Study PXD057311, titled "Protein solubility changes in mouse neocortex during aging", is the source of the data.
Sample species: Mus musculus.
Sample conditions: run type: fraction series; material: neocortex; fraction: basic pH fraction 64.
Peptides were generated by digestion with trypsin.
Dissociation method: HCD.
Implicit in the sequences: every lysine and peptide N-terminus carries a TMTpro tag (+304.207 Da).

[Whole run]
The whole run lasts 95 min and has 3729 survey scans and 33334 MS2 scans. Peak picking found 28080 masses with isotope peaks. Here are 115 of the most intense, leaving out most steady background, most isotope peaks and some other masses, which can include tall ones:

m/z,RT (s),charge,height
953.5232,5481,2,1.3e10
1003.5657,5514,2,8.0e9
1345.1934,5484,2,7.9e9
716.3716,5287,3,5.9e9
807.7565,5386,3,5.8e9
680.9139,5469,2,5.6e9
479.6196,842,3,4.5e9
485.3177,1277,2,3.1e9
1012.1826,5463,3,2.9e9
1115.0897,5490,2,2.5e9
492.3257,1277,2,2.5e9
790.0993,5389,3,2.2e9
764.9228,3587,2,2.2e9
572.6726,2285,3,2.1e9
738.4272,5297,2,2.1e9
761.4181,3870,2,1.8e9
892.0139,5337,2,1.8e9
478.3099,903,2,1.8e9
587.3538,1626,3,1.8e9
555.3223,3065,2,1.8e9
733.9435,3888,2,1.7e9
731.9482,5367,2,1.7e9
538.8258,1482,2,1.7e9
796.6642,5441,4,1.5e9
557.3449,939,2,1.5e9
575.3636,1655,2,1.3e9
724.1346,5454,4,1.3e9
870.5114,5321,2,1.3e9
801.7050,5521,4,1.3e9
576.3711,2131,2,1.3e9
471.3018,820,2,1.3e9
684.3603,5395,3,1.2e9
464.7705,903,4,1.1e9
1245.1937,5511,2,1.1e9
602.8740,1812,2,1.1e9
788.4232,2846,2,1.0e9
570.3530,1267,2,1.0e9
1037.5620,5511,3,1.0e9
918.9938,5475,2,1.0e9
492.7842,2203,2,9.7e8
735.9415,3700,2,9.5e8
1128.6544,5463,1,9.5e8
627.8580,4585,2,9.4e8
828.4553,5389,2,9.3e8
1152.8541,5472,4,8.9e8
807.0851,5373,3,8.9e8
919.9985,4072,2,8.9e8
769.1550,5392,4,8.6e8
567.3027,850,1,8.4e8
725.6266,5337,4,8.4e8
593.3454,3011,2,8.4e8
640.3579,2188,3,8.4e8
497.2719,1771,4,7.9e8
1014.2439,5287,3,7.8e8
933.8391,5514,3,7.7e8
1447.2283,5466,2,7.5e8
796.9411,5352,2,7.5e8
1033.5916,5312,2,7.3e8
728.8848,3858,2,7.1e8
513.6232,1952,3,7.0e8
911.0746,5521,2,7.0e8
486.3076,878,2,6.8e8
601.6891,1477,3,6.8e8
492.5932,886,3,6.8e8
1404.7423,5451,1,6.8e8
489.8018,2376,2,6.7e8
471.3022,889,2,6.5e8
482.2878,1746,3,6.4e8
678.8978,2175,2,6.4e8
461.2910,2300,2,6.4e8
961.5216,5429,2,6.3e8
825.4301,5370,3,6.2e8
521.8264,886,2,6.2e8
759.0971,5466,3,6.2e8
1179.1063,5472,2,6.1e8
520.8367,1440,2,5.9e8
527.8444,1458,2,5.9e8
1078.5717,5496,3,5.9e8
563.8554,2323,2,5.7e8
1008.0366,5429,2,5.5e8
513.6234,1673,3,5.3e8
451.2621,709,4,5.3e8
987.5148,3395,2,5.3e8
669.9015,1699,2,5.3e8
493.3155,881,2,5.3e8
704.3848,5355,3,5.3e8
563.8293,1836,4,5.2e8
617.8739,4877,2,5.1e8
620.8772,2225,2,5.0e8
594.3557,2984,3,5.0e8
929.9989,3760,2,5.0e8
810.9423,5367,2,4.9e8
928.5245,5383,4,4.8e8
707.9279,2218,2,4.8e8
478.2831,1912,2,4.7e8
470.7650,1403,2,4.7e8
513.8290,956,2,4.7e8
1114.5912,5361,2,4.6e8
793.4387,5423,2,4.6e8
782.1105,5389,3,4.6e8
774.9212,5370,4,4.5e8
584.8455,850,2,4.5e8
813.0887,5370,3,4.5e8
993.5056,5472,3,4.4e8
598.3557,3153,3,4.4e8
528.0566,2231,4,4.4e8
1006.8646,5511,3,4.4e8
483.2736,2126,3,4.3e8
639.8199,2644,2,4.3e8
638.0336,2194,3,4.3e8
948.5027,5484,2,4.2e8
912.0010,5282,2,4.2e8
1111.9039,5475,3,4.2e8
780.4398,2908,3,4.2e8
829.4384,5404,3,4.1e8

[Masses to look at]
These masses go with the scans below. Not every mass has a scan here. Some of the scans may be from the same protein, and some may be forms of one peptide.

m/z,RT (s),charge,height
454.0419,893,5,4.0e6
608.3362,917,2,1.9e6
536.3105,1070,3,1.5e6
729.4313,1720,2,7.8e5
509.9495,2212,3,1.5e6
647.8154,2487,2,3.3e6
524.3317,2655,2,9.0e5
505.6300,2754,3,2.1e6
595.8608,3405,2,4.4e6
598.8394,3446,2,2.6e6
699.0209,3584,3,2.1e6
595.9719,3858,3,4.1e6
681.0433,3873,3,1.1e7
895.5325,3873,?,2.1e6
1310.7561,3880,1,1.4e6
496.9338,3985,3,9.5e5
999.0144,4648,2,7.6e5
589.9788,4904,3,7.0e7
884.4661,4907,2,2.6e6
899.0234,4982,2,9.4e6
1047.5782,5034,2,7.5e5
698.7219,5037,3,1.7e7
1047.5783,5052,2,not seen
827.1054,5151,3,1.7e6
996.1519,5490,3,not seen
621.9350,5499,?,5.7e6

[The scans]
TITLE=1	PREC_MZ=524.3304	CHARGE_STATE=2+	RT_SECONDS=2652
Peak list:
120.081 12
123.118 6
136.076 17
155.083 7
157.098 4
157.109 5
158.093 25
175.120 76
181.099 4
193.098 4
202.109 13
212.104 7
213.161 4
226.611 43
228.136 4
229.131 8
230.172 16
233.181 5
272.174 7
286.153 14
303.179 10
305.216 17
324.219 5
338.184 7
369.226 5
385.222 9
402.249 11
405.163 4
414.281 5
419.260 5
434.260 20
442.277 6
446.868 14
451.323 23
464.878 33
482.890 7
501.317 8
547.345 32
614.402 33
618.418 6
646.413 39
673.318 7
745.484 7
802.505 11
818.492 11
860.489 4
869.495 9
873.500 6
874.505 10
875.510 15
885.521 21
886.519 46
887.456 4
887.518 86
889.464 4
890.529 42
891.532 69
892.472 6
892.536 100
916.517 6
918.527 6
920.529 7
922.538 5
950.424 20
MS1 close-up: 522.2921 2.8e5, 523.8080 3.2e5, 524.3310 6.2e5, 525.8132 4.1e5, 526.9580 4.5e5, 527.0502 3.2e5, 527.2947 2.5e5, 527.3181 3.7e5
Top hit: ELVVGAR
Reliability: near certain, 99%
Explained peaks:
y1+: 175.120
b3+: 646.413
y6+: 614.402
b2+: 547.345
y1-NH3+: 158.093
b1+: 434.260
cleaved tag: 305.216
y3-NH3+: 286.153
b5+: 802.505
y4+: 402.249
y3+: 303.179
y4-NH3+: 385.222
y5+: 501.317
y2-NH3+: 229.131
b4+: 745.484
a3+: 618.418
y1-H2O+: 157.109
internal-VGA: 228.136

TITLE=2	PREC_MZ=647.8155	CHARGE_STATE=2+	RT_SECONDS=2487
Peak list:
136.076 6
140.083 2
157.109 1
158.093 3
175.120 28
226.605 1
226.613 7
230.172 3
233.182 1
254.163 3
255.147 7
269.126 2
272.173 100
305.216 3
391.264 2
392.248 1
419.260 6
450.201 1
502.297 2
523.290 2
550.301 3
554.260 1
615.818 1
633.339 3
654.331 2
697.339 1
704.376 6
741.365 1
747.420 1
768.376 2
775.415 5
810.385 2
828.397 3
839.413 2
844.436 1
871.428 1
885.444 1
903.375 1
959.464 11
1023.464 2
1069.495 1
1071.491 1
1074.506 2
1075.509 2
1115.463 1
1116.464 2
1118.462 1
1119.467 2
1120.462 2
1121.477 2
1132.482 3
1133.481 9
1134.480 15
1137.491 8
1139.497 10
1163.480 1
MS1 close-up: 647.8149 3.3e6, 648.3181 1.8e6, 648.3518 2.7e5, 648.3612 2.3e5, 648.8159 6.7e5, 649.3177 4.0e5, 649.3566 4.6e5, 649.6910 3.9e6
Top hit: SMMSSYER
Reliability: near certain, 99%
Explained peaks:
y1+: 175.120
imm. Y: 136.076
y1-NH3+: 158.093
b5+: 828.397
cleaved tag: 305.216
b5-H2O+: 810.385
b2+: 523.290
b3+: 654.331
b1+: 392.248
b4+: 741.365
y3-NH3+: 450.201
y1-H2O+: 157.109
y7+: 903.375
y4+: 554.260

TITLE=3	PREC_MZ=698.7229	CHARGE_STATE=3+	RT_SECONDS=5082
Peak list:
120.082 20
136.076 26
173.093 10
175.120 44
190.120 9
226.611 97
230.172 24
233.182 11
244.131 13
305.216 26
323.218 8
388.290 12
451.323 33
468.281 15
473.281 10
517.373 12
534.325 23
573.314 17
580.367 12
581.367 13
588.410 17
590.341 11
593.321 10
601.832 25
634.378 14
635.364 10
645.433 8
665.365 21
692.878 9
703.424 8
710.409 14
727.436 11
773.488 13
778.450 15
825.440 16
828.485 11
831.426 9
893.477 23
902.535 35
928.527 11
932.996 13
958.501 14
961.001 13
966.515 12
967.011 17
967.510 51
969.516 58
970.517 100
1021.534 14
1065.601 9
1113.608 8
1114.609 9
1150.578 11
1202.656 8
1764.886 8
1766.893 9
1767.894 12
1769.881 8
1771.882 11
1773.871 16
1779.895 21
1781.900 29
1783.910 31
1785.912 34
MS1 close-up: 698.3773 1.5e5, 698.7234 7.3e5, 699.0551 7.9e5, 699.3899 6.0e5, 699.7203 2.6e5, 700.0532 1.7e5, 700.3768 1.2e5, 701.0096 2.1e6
Top hit: YLEDRGEVTFEK
Reliability: near certain, 99%
Explained peaks:
y1+: 451.323
cleaved tag: 305.216
imm. Y: 136.076
imm. F: 120.082
b4+: 825.440
b1+: 468.281
b6-NH3+: 1021.534
b3+: 710.409
b2+: 581.367
y2+: 580.367
y4+: 828.485
y3+: 727.436
b7-NH3+: 1150.578
y8++: 635.364
y9++: 692.878

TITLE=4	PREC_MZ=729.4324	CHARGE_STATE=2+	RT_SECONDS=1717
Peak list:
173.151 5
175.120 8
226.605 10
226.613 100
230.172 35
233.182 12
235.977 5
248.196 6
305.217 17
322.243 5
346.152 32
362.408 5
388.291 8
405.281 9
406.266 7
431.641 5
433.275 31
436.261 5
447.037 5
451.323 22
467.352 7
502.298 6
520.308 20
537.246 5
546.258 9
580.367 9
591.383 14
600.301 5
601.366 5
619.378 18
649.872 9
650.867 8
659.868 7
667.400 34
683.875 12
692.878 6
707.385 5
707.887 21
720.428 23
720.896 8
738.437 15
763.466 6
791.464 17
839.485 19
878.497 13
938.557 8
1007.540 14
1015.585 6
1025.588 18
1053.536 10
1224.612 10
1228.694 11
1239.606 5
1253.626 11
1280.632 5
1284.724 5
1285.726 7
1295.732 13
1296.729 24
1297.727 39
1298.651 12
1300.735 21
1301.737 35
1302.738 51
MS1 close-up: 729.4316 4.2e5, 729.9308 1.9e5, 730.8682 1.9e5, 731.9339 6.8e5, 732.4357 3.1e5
Top hit: QSVTASEK
Reliability: near certain, 99%
Explained peaks:
y3+: 667.400
b1+: 433.275
b4+: 720.428
y1+: 451.323
b2+: 520.308
y5+: 839.485
y7+: 1025.588
b3+: 619.378
b5+: 791.464
cleaved tag: 305.217
y4+: 738.437
a3+: 591.383
b7+: 1007.540
b6+: 878.497
y2+: 580.367
a1+: 405.281
y6+: 938.557
b2-H2O+: 502.298
a5+: 763.466
b3-H2O+: 601.366

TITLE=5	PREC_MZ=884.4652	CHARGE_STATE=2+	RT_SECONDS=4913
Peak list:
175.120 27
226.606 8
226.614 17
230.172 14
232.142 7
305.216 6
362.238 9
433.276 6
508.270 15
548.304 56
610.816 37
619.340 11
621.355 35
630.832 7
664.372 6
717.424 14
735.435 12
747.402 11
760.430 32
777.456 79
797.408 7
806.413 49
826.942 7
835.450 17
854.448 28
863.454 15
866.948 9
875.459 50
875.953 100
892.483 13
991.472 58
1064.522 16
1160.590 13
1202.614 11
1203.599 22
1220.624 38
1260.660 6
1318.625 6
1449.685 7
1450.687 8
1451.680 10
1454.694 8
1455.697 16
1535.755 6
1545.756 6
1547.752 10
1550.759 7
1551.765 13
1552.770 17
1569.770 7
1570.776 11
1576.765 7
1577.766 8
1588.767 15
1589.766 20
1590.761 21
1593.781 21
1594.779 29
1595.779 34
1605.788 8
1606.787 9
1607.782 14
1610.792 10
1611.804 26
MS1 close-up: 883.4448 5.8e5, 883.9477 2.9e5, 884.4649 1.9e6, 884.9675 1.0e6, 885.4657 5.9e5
Top hit: GADAQEDLRWFR
Reliability: near certain, 99%
Explained peaks:
parent-NH3++: 875.953
y5+: 777.456
b7+: 991.472
b3+: 548.304
parent-H2O++: 875.459
y9+: 1220.624
y9++: 610.816
y5-NH3+: 760.430
y1+: 175.120
y9-NH3+: 1203.599
y3+: 508.270
y6+: 892.483
b5+: 747.402
b4+: 619.340
y9-H2O+: 1202.614
b1+: 362.238
b11++: 797.408
b9++: 630.832
cleaved tag: 305.216
b9+: 1260.660
y4+: 664.372
y10-NH3+: 1318.625
b2+: 433.276

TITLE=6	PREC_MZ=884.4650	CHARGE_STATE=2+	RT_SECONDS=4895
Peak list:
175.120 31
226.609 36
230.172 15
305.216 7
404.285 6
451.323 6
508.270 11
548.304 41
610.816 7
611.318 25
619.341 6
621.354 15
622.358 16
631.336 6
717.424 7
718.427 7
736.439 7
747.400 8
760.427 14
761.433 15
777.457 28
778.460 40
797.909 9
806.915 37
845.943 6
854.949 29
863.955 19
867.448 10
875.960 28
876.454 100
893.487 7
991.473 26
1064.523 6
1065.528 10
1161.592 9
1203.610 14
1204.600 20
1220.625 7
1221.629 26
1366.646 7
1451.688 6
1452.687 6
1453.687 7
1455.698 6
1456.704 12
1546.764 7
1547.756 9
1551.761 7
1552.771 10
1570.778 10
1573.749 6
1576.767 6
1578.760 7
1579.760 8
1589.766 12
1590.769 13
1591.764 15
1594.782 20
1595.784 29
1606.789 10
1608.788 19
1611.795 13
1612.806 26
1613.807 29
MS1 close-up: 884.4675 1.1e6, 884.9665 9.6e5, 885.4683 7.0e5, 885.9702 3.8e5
Same precursor as scan 5 and at about the same time. The peaks in common include that scan's b4+, b5+, b7+, y1+, y3+, y5+, y9+ and y9++.
Top hit: GADAQEDLRWFR
Reliability: near certain, 98%
Explained peaks:
b3+: 548.304
y1+: 175.120
y5+: 777.457
b7+: 991.473
y5-NH3+: 760.427
y3+: 508.270
b5+: 747.400
y9+: 1220.625
y9++: 610.816
cleaved tag: 305.216
b4+: 619.341

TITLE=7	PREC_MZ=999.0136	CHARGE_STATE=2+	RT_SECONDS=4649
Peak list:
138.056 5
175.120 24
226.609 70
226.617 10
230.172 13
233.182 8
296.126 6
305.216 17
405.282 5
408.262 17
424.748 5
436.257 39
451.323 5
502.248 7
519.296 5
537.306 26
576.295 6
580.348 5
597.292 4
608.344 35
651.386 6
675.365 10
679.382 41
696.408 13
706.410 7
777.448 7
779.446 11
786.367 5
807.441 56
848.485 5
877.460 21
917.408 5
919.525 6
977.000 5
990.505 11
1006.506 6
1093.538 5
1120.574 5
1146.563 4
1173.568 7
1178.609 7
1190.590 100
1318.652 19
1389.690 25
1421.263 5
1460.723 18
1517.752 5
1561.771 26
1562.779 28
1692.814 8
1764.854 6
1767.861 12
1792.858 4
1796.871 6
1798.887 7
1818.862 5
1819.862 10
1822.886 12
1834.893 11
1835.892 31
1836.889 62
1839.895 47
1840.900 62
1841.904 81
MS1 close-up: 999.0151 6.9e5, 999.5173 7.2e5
Top hit: MTAAQPSETTVGNMVR
Reliability: near certain, 99%
Explained peaks:
y11+: 1190.590
b5+: 807.441
b4+: 679.382
b1+: 436.257
b3+: 608.344
y15+ 13C: 1562.779
b2+: 537.306
y15+: 1561.771
y13+: 1389.690
y1+: 175.120
y8+: 877.460
y12+: 1318.652
y14+: 1460.723
cleaved tag: 305.216
a1+: 408.262
a5+: 779.446
parent-NH3++: 990.505
y6+: 675.365
y11-NH3+: 1173.568
y4-NH3+: 502.248
y5+: 576.295
a4+: 651.386
y9+: 1006.506
a3+: 580.348
y10+: 1093.538
b8+: 1120.574
b2-H2O+: 519.296

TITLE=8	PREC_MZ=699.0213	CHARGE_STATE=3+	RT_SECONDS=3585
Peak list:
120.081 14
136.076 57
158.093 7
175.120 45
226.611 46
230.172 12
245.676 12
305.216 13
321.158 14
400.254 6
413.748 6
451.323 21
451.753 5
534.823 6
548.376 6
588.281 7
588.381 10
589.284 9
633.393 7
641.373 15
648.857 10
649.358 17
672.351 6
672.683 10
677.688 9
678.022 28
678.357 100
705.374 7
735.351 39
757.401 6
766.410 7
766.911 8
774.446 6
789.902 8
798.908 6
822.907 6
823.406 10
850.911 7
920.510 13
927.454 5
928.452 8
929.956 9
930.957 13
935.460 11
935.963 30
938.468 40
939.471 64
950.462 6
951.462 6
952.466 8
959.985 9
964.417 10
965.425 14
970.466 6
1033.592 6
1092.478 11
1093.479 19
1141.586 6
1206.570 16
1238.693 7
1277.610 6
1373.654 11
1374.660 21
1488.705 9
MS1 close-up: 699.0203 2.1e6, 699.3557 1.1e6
Top hit: M[Oxidation]RNPAIQNDFSYYR
Reliability: very likely, 90%
Explained peaks:
imm. Y: 136.076
y1+: 175.120
y5+: 735.351
imm. F: 120.081
y2-NH3+: 321.158
cleaved tag: 305.216
y11+: 1373.654
y8+: 1092.478
y7+: 964.417
parent-CH4SO+++: 677.688
b13-NH3++: 952.466
y4+: 588.281
y1-NH3+: 158.093
b3-NH3+: 705.374

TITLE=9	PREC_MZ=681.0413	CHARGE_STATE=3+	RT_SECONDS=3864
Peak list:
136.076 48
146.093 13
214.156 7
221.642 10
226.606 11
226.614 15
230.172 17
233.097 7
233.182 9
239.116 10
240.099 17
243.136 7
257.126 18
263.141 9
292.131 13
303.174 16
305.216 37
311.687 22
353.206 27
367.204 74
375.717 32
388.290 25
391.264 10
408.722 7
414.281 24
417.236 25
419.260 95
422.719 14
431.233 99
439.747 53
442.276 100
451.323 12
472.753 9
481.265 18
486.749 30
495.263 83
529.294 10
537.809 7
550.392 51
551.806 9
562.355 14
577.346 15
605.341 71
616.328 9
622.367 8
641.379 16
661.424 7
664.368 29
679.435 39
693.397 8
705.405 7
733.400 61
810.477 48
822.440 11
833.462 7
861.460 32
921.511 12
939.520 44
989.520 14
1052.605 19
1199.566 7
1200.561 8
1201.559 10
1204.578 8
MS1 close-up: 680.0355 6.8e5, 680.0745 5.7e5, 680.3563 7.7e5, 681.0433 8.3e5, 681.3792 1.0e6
Top hit: HYQQQIEMEKV
Reliability: near certain, 99%
Explained peaks:
b1+: 442.276
b4++: 431.233
b5++: 495.263
b3++: 367.204
b2+: 605.341
b3+: 733.400
y2+: 550.392
imm. Y: 136.076
y4+: 810.477
y5+: 939.520
y3+: 679.435
cleaved tag: 305.216
b4+: 861.460
b5-NH3++: 486.749
a1+: 414.281
y6+: 1052.605
internal-QQ: 257.126
b2++: 303.174
a2+: 577.346
b5+: 989.520
b4-NH3++: 422.719
internal-EK: 562.355
internal-YQ: 292.131
y5-H2O+: 921.511
internal-EMEK: 822.440
b1++: 221.642
b7++: 616.328
b6++: 551.806
internal-MEK: 693.397
a4+: 833.462
internal-IE: 243.136
y3-H2O+: 661.424
a3+: 705.405

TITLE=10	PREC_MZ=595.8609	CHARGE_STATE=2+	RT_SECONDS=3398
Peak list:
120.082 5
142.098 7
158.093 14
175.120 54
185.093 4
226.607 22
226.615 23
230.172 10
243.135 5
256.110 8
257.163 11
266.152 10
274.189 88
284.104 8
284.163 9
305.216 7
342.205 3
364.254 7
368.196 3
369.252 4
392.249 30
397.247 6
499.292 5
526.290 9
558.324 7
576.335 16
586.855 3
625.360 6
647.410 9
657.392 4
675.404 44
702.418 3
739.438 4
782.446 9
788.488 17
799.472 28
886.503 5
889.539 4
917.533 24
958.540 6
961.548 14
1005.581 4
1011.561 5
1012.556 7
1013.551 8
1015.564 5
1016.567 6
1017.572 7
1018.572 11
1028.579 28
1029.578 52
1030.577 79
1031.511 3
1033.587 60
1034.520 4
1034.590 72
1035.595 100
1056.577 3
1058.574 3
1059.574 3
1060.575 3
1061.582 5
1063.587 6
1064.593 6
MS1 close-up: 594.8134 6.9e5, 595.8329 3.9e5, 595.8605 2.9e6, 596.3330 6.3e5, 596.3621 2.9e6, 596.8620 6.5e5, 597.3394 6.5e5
Top hit: SPSVLEVR
Reliability: near certain, 99%
Explained peaks:
y2+: 274.189
y1+: 175.120
b4+: 675.404
b1+: 392.249
y7+: 799.472
b6+: 917.533
b5+: 788.488
b3+: 576.335
y1-NH3+: 158.093
y2-NH3+: 257.163
internal-PSV-H2O: 266.152
internal-PSVLE: 526.290
internal-PSV: 284.163
a4+: 647.410
y7-NH3+: 782.446
b3-H2O+: 558.324
cleaved tag: 305.216
a1+: 364.254
internal-PSVL: 397.247
internal-PSVLEV: 625.360
y4-NH3+: 499.292
b4-H2O+: 657.392
a6+: 889.539
y6+: 702.418
internal-VLE: 342.205
parent-H2O++: 586.855

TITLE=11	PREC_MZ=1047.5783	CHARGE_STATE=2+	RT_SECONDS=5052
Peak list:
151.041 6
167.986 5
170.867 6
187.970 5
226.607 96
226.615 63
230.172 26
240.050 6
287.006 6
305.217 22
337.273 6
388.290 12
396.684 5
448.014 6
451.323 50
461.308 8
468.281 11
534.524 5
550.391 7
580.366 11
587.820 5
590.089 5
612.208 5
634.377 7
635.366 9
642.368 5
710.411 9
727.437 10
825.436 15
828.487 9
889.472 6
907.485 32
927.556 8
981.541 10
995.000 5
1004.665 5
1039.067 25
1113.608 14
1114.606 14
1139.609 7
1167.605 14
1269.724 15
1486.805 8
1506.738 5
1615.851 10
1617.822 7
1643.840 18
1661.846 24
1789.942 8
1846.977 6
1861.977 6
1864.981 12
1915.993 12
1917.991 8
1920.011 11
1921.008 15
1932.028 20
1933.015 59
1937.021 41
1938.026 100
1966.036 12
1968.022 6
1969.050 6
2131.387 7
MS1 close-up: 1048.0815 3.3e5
The same neutral mass as scan 3, in a different charge state. Shared peaks include that scan's b1+, b3+, b4+, y1+, y2+, y3+, y4+ and y8++.
Top hit: YLEDRGEVTFEK
Reliability: near certain, 99%
Explained peaks:
y1+: 451.323
parent-NH3++: 1039.067
cleaved tag: 305.217
b11+: 1643.840
b4+: 825.436
y8+: 1269.724
b7+: 1167.605
y2+: 580.366
b1+: 468.281
b5+: 981.541
a11+: 1615.851
y3+: 727.437
y4+: 828.487
b3+: 710.411
y8++: 635.366
y5+: 927.556
a7+: 1139.609

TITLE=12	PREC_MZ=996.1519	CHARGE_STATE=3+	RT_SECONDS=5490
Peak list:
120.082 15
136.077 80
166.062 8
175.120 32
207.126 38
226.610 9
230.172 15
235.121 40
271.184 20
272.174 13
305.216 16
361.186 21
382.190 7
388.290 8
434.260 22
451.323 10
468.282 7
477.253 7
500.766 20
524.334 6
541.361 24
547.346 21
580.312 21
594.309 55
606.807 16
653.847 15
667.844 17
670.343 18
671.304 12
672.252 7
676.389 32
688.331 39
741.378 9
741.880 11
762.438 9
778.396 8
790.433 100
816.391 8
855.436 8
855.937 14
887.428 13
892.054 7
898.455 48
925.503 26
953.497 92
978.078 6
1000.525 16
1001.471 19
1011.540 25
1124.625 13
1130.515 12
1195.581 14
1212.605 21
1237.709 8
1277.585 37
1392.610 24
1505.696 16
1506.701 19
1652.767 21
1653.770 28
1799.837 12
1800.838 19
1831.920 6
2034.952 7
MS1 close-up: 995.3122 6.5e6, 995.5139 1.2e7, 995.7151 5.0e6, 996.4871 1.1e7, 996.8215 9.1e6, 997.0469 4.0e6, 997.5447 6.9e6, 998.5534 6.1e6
Top hit: EIENYPHFFLDFENAQPTEGER
Reliability: near certain, 99%
Explained peaks:
b4+: 790.433
b5+: 953.497
imm. Y: 136.077
b7++: 594.309
internal-PH: 235.121
y6+: 688.331
internal-PH-CO: 207.126
y11+: 1277.585
y1+: 175.120
b3+: 676.389
y14+ 13C: 1653.770
a5+: 925.503
y12+: 1392.610
b1+: 434.260
y14+: 1652.767
y3+: 361.186
b2+: 547.346
y15+ 13C: 1800.838
y9+: 1001.471
y13+ 13C: 1506.701
b8++: 667.844
y13+: 1505.696
cleaved tag: 305.216
imm. F: 120.082
b11++ 13C: 855.937
y8+: 887.428
y10+: 1130.515
y15+: 1799.837
y6-NH3+: 671.304
b9++ 13C: 741.880
b9++: 741.378
a4+: 762.438
b11++: 855.436
y7+: 816.391
internal-PHF: 382.190

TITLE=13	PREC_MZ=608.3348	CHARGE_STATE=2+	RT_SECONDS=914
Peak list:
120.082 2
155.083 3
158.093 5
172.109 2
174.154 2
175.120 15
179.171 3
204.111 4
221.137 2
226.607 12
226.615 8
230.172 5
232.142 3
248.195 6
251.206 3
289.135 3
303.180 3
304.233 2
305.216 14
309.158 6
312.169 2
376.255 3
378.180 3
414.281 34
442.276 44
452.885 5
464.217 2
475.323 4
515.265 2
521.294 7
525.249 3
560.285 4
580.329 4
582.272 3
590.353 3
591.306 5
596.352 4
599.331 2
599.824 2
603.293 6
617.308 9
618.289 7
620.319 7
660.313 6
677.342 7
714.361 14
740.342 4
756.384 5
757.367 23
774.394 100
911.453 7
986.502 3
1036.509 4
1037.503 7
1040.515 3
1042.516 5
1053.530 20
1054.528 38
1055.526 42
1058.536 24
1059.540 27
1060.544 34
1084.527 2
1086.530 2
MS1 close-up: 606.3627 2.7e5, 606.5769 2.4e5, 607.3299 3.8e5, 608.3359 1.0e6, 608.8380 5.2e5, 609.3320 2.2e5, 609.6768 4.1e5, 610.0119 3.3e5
Top hit: HPGPGSFGR
Reliability: near certain, 99%
Explained peaks:
y8+: 774.394
b1+: 442.276
a1+: 414.281
y8-NH3+: 757.367
y1+: 175.120
cleaved tag: 305.216
y7+: 677.342
y6+: 620.319
y6-NH3+: 603.293
y7-NH3+: 660.313
internal-PGPG: 309.158
y1-NH3+: 158.093
y8-H2O+: 756.384
b3+: 596.352
internal-PG: 155.083
y2+: 232.142
imm. F: 120.082
parent-NH3++: 599.824
parent-H2O++: 599.331

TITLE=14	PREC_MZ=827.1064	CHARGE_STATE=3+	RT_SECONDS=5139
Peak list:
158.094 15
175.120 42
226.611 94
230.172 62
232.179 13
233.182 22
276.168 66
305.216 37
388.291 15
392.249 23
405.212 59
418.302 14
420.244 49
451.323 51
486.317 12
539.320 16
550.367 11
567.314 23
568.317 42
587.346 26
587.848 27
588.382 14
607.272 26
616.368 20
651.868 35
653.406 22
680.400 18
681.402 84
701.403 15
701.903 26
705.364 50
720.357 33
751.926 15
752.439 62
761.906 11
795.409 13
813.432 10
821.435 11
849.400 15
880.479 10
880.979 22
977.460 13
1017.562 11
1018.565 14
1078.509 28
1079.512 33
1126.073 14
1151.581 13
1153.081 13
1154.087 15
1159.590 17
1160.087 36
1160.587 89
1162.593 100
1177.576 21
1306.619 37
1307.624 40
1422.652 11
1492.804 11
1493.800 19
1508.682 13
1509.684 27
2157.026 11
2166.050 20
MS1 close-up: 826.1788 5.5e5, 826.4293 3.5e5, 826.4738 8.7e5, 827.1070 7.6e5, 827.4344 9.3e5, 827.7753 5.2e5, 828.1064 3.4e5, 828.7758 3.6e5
Top hit: SFKSDEVTQEISDETR
Reliability: near certain, 99%
Explained peaks:
y2+: 276.168
y3+: 405.212
y1+: 175.120
y11+ 13C: 1307.624
y11+: 1306.619
cleaved tag: 305.216
b6++: 651.868
y9+ 13C: 1079.512
y6+: 720.357
y9+: 1078.509
b5++ 13C: 587.848
b5++: 587.346
b7++ 13C: 701.903
y5+: 607.272
b1+: 392.249
b10++ 13C: 880.979
y10+: 1177.576
b2+: 539.320
b7++: 701.403
b8++: 751.926
y1-NH3+: 158.094
y7+: 849.400
y13+: 1508.682
y8+: 977.460
b3++: 486.317
parent-NH3+++: 821.435
b10++: 880.479

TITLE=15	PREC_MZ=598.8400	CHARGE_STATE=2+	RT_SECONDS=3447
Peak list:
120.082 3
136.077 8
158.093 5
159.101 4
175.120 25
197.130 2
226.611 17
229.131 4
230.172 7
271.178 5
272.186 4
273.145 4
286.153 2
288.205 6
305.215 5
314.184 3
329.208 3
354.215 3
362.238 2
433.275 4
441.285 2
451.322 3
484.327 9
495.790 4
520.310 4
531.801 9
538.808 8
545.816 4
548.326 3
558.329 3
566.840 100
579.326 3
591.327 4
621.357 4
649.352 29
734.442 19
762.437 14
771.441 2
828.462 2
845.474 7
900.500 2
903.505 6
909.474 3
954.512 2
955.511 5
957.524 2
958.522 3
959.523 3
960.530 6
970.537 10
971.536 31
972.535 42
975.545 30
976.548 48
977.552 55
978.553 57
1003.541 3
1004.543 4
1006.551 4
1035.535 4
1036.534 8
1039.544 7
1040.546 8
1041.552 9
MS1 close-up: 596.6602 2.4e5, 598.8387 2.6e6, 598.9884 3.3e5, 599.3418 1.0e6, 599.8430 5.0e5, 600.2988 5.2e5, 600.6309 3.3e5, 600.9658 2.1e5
Top hit: GASEIM[Oxidation]LR
Reliability: very likely, 90%
Explained peaks:
parent-CH4SO++: 566.840
b4+: 649.352
y1+: 175.120
a5+: 734.442
b5+: 762.437
y4-CH4SO+: 484.327
b6-CH4SO+: 845.474
y2+: 288.205
y1-NH3+: 158.093
y2-NH3+: 271.178
cleaved tag: 305.215
b2+: 433.275
b7-H2O+: 1004.543
a4+: 621.357
b3+: 520.310
y4+: 548.326
b6+: 909.474
y7-CH4SO+: 771.441
b1+: 362.238

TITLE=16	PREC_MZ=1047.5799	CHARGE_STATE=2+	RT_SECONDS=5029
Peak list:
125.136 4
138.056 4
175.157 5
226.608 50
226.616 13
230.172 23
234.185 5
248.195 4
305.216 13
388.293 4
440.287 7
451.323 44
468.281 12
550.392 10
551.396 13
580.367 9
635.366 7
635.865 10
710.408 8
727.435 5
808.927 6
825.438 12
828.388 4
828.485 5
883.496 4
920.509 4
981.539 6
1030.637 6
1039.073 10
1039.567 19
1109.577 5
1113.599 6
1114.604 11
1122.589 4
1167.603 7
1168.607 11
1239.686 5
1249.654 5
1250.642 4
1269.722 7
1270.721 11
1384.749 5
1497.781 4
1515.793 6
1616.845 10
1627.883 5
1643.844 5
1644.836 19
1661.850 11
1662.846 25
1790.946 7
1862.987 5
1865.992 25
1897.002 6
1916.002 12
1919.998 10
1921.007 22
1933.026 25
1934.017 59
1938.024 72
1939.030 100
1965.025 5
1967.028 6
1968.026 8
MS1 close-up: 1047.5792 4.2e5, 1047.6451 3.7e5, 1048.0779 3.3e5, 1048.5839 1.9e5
Same neutral mass as scan 3, at another charge. The peaks in common include that scan's b1+, b3+, b4+, y1+, y2+, y3+, y4+ and y8++.
Top hit: YLEDRGEVTFEK
Reliability: near certain, 99%
Explained peaks:
y1+: 451.323
y6-NH3+: 1039.567
cleaved tag: 305.216
b1+: 468.281
b4+: 825.438
parent-NH3++: 1039.073
y8++ 13C: 635.865
y2+: 580.367
b3+: 710.408
b7+: 1167.603
y8++: 635.366
a1+: 440.287
y8+: 1269.722
b5+: 981.539
b8-NH3+: 1249.654
b11+: 1643.844
y3+: 727.435
y4+: 828.485
y9+: 1384.749

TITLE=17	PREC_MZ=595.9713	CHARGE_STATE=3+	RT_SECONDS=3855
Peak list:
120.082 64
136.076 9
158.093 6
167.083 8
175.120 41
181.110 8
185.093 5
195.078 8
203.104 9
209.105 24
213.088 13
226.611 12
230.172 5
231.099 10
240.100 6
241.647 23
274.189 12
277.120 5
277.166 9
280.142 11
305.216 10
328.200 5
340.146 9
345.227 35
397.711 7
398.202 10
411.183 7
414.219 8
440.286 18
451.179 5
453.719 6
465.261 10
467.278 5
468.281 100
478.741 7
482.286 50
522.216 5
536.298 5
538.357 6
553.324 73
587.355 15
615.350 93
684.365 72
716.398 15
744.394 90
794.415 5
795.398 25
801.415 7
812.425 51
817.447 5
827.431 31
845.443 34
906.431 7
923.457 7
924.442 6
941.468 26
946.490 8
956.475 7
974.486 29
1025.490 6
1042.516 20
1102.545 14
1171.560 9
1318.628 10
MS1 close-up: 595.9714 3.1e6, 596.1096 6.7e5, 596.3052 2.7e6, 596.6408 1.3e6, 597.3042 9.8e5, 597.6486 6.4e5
Top hit: YFETEQMAHAVR
Reliability: near certain, 99%
Explained peaks:
b1+: 468.281
b2+: 615.350
b3+: 744.394
y5+: 553.324
y6+: 684.365
imm. F: 120.082
y7+: 812.425
y4+: 482.286
y1+: 175.120
y3+: 345.227
b4+: 845.443
b4-H2O+: 827.431
b5+: 974.486
y8+: 941.468
y7-NH3+: 795.398
internal-AH: 209.105
y4++: 241.647
y9+: 1042.516
a1+: 440.286
a3+: 716.398
a2+: 587.355
b6+: 1102.545
internal-ET-H2O: 213.088
y2+: 274.189
internal-AHA: 280.142
y11+: 1318.628
y4-NH3+: 465.261
cleaved tag: 305.216
internal-ET: 231.099
y7-NH3++: 398.202
imm. Y: 136.076
internal-ET-CO: 203.104
y10+: 1171.560
y5++: 277.166
internal-MAH: 340.146
a5+: 946.490
internal-AH-CO: 181.110
b5-H2O+: 956.475
internal-MAHA: 411.183
y8-H2O+: 923.457
y9-NH3+: 1025.490
y8-NH3+: 924.442
y1-NH3+: 158.093
a4+: 817.447
y5-NH3+: 536.298
y3-NH3+: 328.200
internal-FE: 277.120

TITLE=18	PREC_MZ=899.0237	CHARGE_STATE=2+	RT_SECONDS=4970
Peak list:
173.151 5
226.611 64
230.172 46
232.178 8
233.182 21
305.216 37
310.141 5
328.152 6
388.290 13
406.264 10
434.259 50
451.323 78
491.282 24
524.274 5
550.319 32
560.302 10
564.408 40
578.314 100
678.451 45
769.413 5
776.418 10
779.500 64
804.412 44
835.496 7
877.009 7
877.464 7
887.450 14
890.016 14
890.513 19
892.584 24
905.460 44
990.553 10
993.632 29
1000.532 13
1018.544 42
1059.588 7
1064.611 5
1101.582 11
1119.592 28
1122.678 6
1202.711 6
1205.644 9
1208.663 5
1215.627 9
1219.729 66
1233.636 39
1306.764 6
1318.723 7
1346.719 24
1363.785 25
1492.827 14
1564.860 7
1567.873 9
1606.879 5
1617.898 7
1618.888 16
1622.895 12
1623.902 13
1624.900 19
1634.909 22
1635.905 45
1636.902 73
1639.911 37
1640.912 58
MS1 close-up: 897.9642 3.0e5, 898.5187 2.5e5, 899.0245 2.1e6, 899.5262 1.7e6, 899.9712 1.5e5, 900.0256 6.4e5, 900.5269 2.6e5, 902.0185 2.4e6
Top hit: EGSPETLTNLK
Reliability: near certain, 99%
Explained peaks:
b3+: 578.314
y1+: 451.323
y8+: 1219.729
y4+: 779.500
b1+: 434.259
y3+: 678.451
b5+: 804.412
b6+: 905.460
b7+: 1018.544
y2+: 564.408
b9+: 1233.636
cleaved tag: 305.216
a3+: 550.319
y6+: 993.632
b8+: 1119.592
y10+: 1363.785
b2+: 491.282
y5+: 892.584
b10+: 1346.719
parent-NH3++: 890.513
b6-H2O+: 887.450
parent-H2O++: 890.016
b7-H2O+: 1000.532
b8-H2O+: 1101.582
a1+: 406.264
a7+: 990.553
b3-H2O+: 560.302
a5+: 776.418
b9-H2O+: 1215.627
a9+: 1205.644
a10+: 1318.723
a6+: 877.464
y9+: 1306.764
y7+: 1122.678
y8-NH3+: 1202.711
internal-PET: 328.152
internal-PET-H2O: 310.141

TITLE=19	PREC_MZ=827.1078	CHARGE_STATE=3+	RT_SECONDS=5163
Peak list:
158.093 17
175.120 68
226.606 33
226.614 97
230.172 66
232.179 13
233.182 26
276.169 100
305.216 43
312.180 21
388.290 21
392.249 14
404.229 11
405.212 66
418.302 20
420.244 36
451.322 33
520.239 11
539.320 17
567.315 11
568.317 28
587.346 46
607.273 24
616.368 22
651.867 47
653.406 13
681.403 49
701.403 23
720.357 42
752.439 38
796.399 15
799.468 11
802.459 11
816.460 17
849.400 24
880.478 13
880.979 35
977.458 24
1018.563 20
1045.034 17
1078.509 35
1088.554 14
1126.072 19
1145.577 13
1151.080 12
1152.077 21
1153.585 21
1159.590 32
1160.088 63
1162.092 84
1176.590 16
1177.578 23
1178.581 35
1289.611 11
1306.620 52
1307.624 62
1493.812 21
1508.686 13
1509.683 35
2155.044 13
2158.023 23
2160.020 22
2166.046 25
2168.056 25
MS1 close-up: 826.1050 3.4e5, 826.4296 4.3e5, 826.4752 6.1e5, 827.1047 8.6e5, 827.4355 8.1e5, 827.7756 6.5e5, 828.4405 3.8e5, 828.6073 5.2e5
The same precursor as scan 14 and at about the same time. Shared peaks include scan 14's y5+, y6+, y7+, y8+, y9+, y10+, y11+ and y13+.
Top hit: SFKSDEVTQEISDETR
Reliability: near certain, 99%
Explained peaks:
y2+: 276.169
y1+: 175.120
y3+: 405.212
y11+ 13C: 1307.624
y11+: 1306.620
b6++: 651.867
b5++: 587.346
cleaved tag: 305.216
y6+: 720.357
y9+: 1078.509
y8+: 977.458
y5+: 607.273
y7+: 849.400
b7++: 701.403
y10+: 1177.578
y1-NH3+: 158.093
b2+: 539.320
b1+: 392.249
y13+: 1508.686
b10++: 880.478
y4+: 520.239

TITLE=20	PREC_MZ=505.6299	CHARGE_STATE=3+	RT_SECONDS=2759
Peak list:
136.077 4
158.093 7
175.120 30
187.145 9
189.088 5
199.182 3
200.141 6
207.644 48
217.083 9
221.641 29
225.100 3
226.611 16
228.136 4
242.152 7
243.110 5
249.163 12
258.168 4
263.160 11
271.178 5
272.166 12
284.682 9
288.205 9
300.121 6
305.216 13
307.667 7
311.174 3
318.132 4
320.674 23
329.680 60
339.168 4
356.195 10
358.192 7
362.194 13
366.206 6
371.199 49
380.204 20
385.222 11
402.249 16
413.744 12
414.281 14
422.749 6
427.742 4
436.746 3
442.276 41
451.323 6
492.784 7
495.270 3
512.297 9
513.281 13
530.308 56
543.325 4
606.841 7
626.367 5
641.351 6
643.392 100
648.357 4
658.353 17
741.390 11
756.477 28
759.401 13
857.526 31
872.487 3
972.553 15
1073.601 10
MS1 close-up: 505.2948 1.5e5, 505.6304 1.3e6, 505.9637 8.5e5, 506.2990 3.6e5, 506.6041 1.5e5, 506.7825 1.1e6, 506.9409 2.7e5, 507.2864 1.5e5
Top hit: HTDTIIQNIR
Reliability: near certain, 99%
Explained peaks:
y5+: 643.392
b3++: 329.680
y4+: 530.308
b4-H2O++: 371.199
b1+: 442.276
y7+: 857.526
y1+: 175.120
b1++: 221.641
y6+: 756.477
b3-H2O++: 320.674
b4++: 380.204
b3+: 658.353
y3+: 402.249
y8+: 972.553
a1+: 414.281
b4+: 759.401
y4-NH3+: 513.281
cleaved tag: 305.216
b2++: 272.166
y3-NH3+: 385.222
b2-H2O++: 263.160
b4-H2O+: 741.390
y9+: 1073.601
internal-IQN: 356.195
y2+: 288.205
y4-H2O+: 512.297
internal-TD: 217.083
internal-IQ: 242.152
y1-NH3+: 158.093
internal-NI-CO: 200.141
internal-TDT-H2O: 300.121
y5-NH3+: 626.367
y2-NH3+: 271.178
internal-QN: 243.110
internal-TD-CO: 189.088
internal-TDT: 318.132
internal-NI: 228.136
b2+: 543.325
b5-H2O++: 427.742
b5+: 872.487
b5++: 436.746

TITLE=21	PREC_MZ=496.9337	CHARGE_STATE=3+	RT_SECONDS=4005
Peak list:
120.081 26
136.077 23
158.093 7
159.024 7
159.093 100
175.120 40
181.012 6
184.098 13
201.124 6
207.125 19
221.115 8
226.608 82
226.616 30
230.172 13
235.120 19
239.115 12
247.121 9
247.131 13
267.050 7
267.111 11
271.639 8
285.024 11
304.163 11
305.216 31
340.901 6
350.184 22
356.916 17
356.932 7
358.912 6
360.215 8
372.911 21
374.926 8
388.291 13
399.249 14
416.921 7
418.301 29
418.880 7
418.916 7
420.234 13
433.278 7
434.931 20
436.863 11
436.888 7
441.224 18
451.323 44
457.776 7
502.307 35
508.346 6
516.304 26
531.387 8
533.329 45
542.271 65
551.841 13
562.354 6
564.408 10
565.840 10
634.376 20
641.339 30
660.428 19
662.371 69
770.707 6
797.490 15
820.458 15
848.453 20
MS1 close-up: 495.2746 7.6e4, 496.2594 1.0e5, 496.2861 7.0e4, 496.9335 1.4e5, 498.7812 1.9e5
Top hit: LDEWVTHER
Reliability: near certain, 99%
Explained peaks:
imm. W: 159.093
b3+: 662.371
y4+: 542.271
b2+: 533.329
y1+: 175.120
cleaved tag: 305.216
y5+: 641.339
b1+: 418.301
a3+: 634.376
b4+: 848.453
y3+: 441.224
a4+: 820.458
y2+: 304.163
y4++: 271.639
y3++: 221.115
y1-NH3+: 158.093

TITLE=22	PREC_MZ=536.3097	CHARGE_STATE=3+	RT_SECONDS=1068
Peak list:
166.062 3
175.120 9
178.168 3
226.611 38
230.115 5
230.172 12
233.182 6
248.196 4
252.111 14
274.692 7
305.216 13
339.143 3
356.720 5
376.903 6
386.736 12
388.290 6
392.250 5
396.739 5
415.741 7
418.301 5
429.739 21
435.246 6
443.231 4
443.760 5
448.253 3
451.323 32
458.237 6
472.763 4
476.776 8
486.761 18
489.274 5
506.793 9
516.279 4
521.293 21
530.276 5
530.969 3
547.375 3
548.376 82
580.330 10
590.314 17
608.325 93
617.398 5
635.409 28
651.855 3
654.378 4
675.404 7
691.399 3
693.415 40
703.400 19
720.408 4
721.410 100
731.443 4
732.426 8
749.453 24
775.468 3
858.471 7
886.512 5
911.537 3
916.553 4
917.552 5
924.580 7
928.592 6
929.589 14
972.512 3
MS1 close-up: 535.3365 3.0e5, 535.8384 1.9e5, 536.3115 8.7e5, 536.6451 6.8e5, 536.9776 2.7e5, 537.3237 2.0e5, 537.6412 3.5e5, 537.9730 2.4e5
Top hit: SESIHNSPK
Reliability: near certain, 99%
Explained peaks:
b4+: 721.410
b3+: 608.325
y2+: 548.376
a4+: 693.415
y1+: 451.323
y3+: 635.409
y4+: 749.453
b5++: 429.739
b2+: 521.293
b4-H2O+: 703.400
b6++: 486.761
b3-H2O+: 590.314
internal-HN: 252.111
cleaved tag: 305.216
a3+: 580.330
y4-NH3+: 732.426
b5+: 858.471
y2++: 274.692
y5-NH3++: 435.246
y3-H2O+: 617.398
b1+: 392.250
y5++: 443.760
b7++: 530.276
y5+: 886.512
y4-H2O+: 731.443
b6+: 972.512
internal-HNS: 339.143

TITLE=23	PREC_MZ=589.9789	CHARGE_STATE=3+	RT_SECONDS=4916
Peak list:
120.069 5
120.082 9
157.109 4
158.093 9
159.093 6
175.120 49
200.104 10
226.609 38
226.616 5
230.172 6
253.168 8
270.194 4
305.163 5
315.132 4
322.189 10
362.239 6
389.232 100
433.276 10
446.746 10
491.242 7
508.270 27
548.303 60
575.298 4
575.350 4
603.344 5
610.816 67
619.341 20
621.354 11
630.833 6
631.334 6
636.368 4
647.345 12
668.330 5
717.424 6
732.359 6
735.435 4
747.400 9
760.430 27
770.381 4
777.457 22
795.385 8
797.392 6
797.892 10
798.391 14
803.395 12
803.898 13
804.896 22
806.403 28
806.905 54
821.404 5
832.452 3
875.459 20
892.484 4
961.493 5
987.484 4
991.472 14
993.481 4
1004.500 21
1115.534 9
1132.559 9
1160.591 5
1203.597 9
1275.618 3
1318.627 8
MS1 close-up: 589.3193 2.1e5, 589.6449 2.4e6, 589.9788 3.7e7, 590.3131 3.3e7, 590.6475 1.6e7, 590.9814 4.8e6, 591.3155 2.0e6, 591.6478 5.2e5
The same neutral mass as scan 6, in a different charge state and at about the same time. Recurring here: that scan's b3+, b4+, b5+, b7+, y1+, y3+, y5+ and y9++.
Top hit: GADAQEDLRWFR
Reliability: near certain, 99%
Explained peaks:
y5++: 389.232
y9++: 610.816
b3+: 548.303
y1+: 175.120
y5-NH3+: 760.430
y3+: 508.270
y5+: 777.457
y7-NH3+: 1004.500
b4+: 619.341
y6-NH3+: 875.459
b7+: 991.472
y4-NH3+: 647.345
y6++: 446.746
y2+: 322.189
b2+: 433.276
internal-AQ: 200.104
y8-NH3+: 1132.559
y9-NH3+: 1203.597
y1-NH3+: 158.093
imm. F: 120.082
b5+: 747.400
y10-NH3+: 1318.627
y3-NH3+: 491.242
imm. W: 159.093
b9++ 13C: 631.334
b1+: 362.239
b9++: 630.833
internal-LRWF: 603.344
y2-NH3+: 305.163
y10++: 668.330
y1-H2O+: 157.109
y8++: 575.298
y6+: 892.484
internal-LR: 270.194
internal-DAQ: 315.132

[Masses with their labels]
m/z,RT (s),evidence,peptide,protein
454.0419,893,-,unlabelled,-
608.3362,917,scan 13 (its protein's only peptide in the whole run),HPGPGSFGR,Efnb3 (rests on one peptide)
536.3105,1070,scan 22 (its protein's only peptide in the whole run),SESIHNSPK,Tspoap1 (rests on one peptide)
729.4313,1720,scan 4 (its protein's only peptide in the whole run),QSVTASEK,Tnfaip3 (rests on one peptide)
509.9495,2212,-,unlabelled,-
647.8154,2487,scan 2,SMMSSYER,Son
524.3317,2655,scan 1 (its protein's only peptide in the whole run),ELVVGAR,Sema5a (rests on one peptide)
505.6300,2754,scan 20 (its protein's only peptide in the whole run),HTDTIIQNIR,Klhl15 (rests on one peptide)
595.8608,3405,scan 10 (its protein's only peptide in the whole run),SPSVLEVR,Rab3ip (rests on one peptide)
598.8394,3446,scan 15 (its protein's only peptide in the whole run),GASEIM[Oxidation]LR,Atp2b4 (rests on one peptide)
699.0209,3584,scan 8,M[Oxidation]RNPAIQNDFSYYR,Cyria
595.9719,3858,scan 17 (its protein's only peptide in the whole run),YFETEQMAHAVR,Fchsd2 (rests on one peptide)
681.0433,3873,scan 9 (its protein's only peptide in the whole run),HYQQQIEMEKV,Susd5 (rests on one peptide)
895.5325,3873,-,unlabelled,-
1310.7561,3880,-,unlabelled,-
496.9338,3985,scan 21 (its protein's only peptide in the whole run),LDEWVTHER,Kat5 (rests on one peptide)
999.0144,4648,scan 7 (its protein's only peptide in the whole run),MTAAQPSETTVGNMVR,Eif2b2 (rests on one peptide)
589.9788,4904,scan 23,GADAQEDLRWFR,Pacsin1
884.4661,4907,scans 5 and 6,GADAQEDLRWFR,Pacsin1
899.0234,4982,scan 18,EGSPETLTNLK,Hacd3
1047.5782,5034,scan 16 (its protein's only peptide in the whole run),YLEDRGEVTFEK,Grk2 (rests on one peptide)
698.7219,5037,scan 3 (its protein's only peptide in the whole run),YLEDRGEVTFEK,Grk2 (rests on one peptide)
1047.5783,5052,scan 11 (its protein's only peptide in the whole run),YLEDRGEVTFEK,Grk2 (rests on one peptide)
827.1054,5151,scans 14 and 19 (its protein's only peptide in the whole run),SFKSDEVTQEISDETR,Map4k5 (rests on one peptide)
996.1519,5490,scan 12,EIENYPHFFLDFENAQPTEGER,Cyria
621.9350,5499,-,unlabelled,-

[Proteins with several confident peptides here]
- Scans 8 and 12: 2 peptides of CYFIP-related Rac1 interactor A (Cyria, Q8BHZ0). These scans cover residues 11-32 and 146-159 of its 323 residues.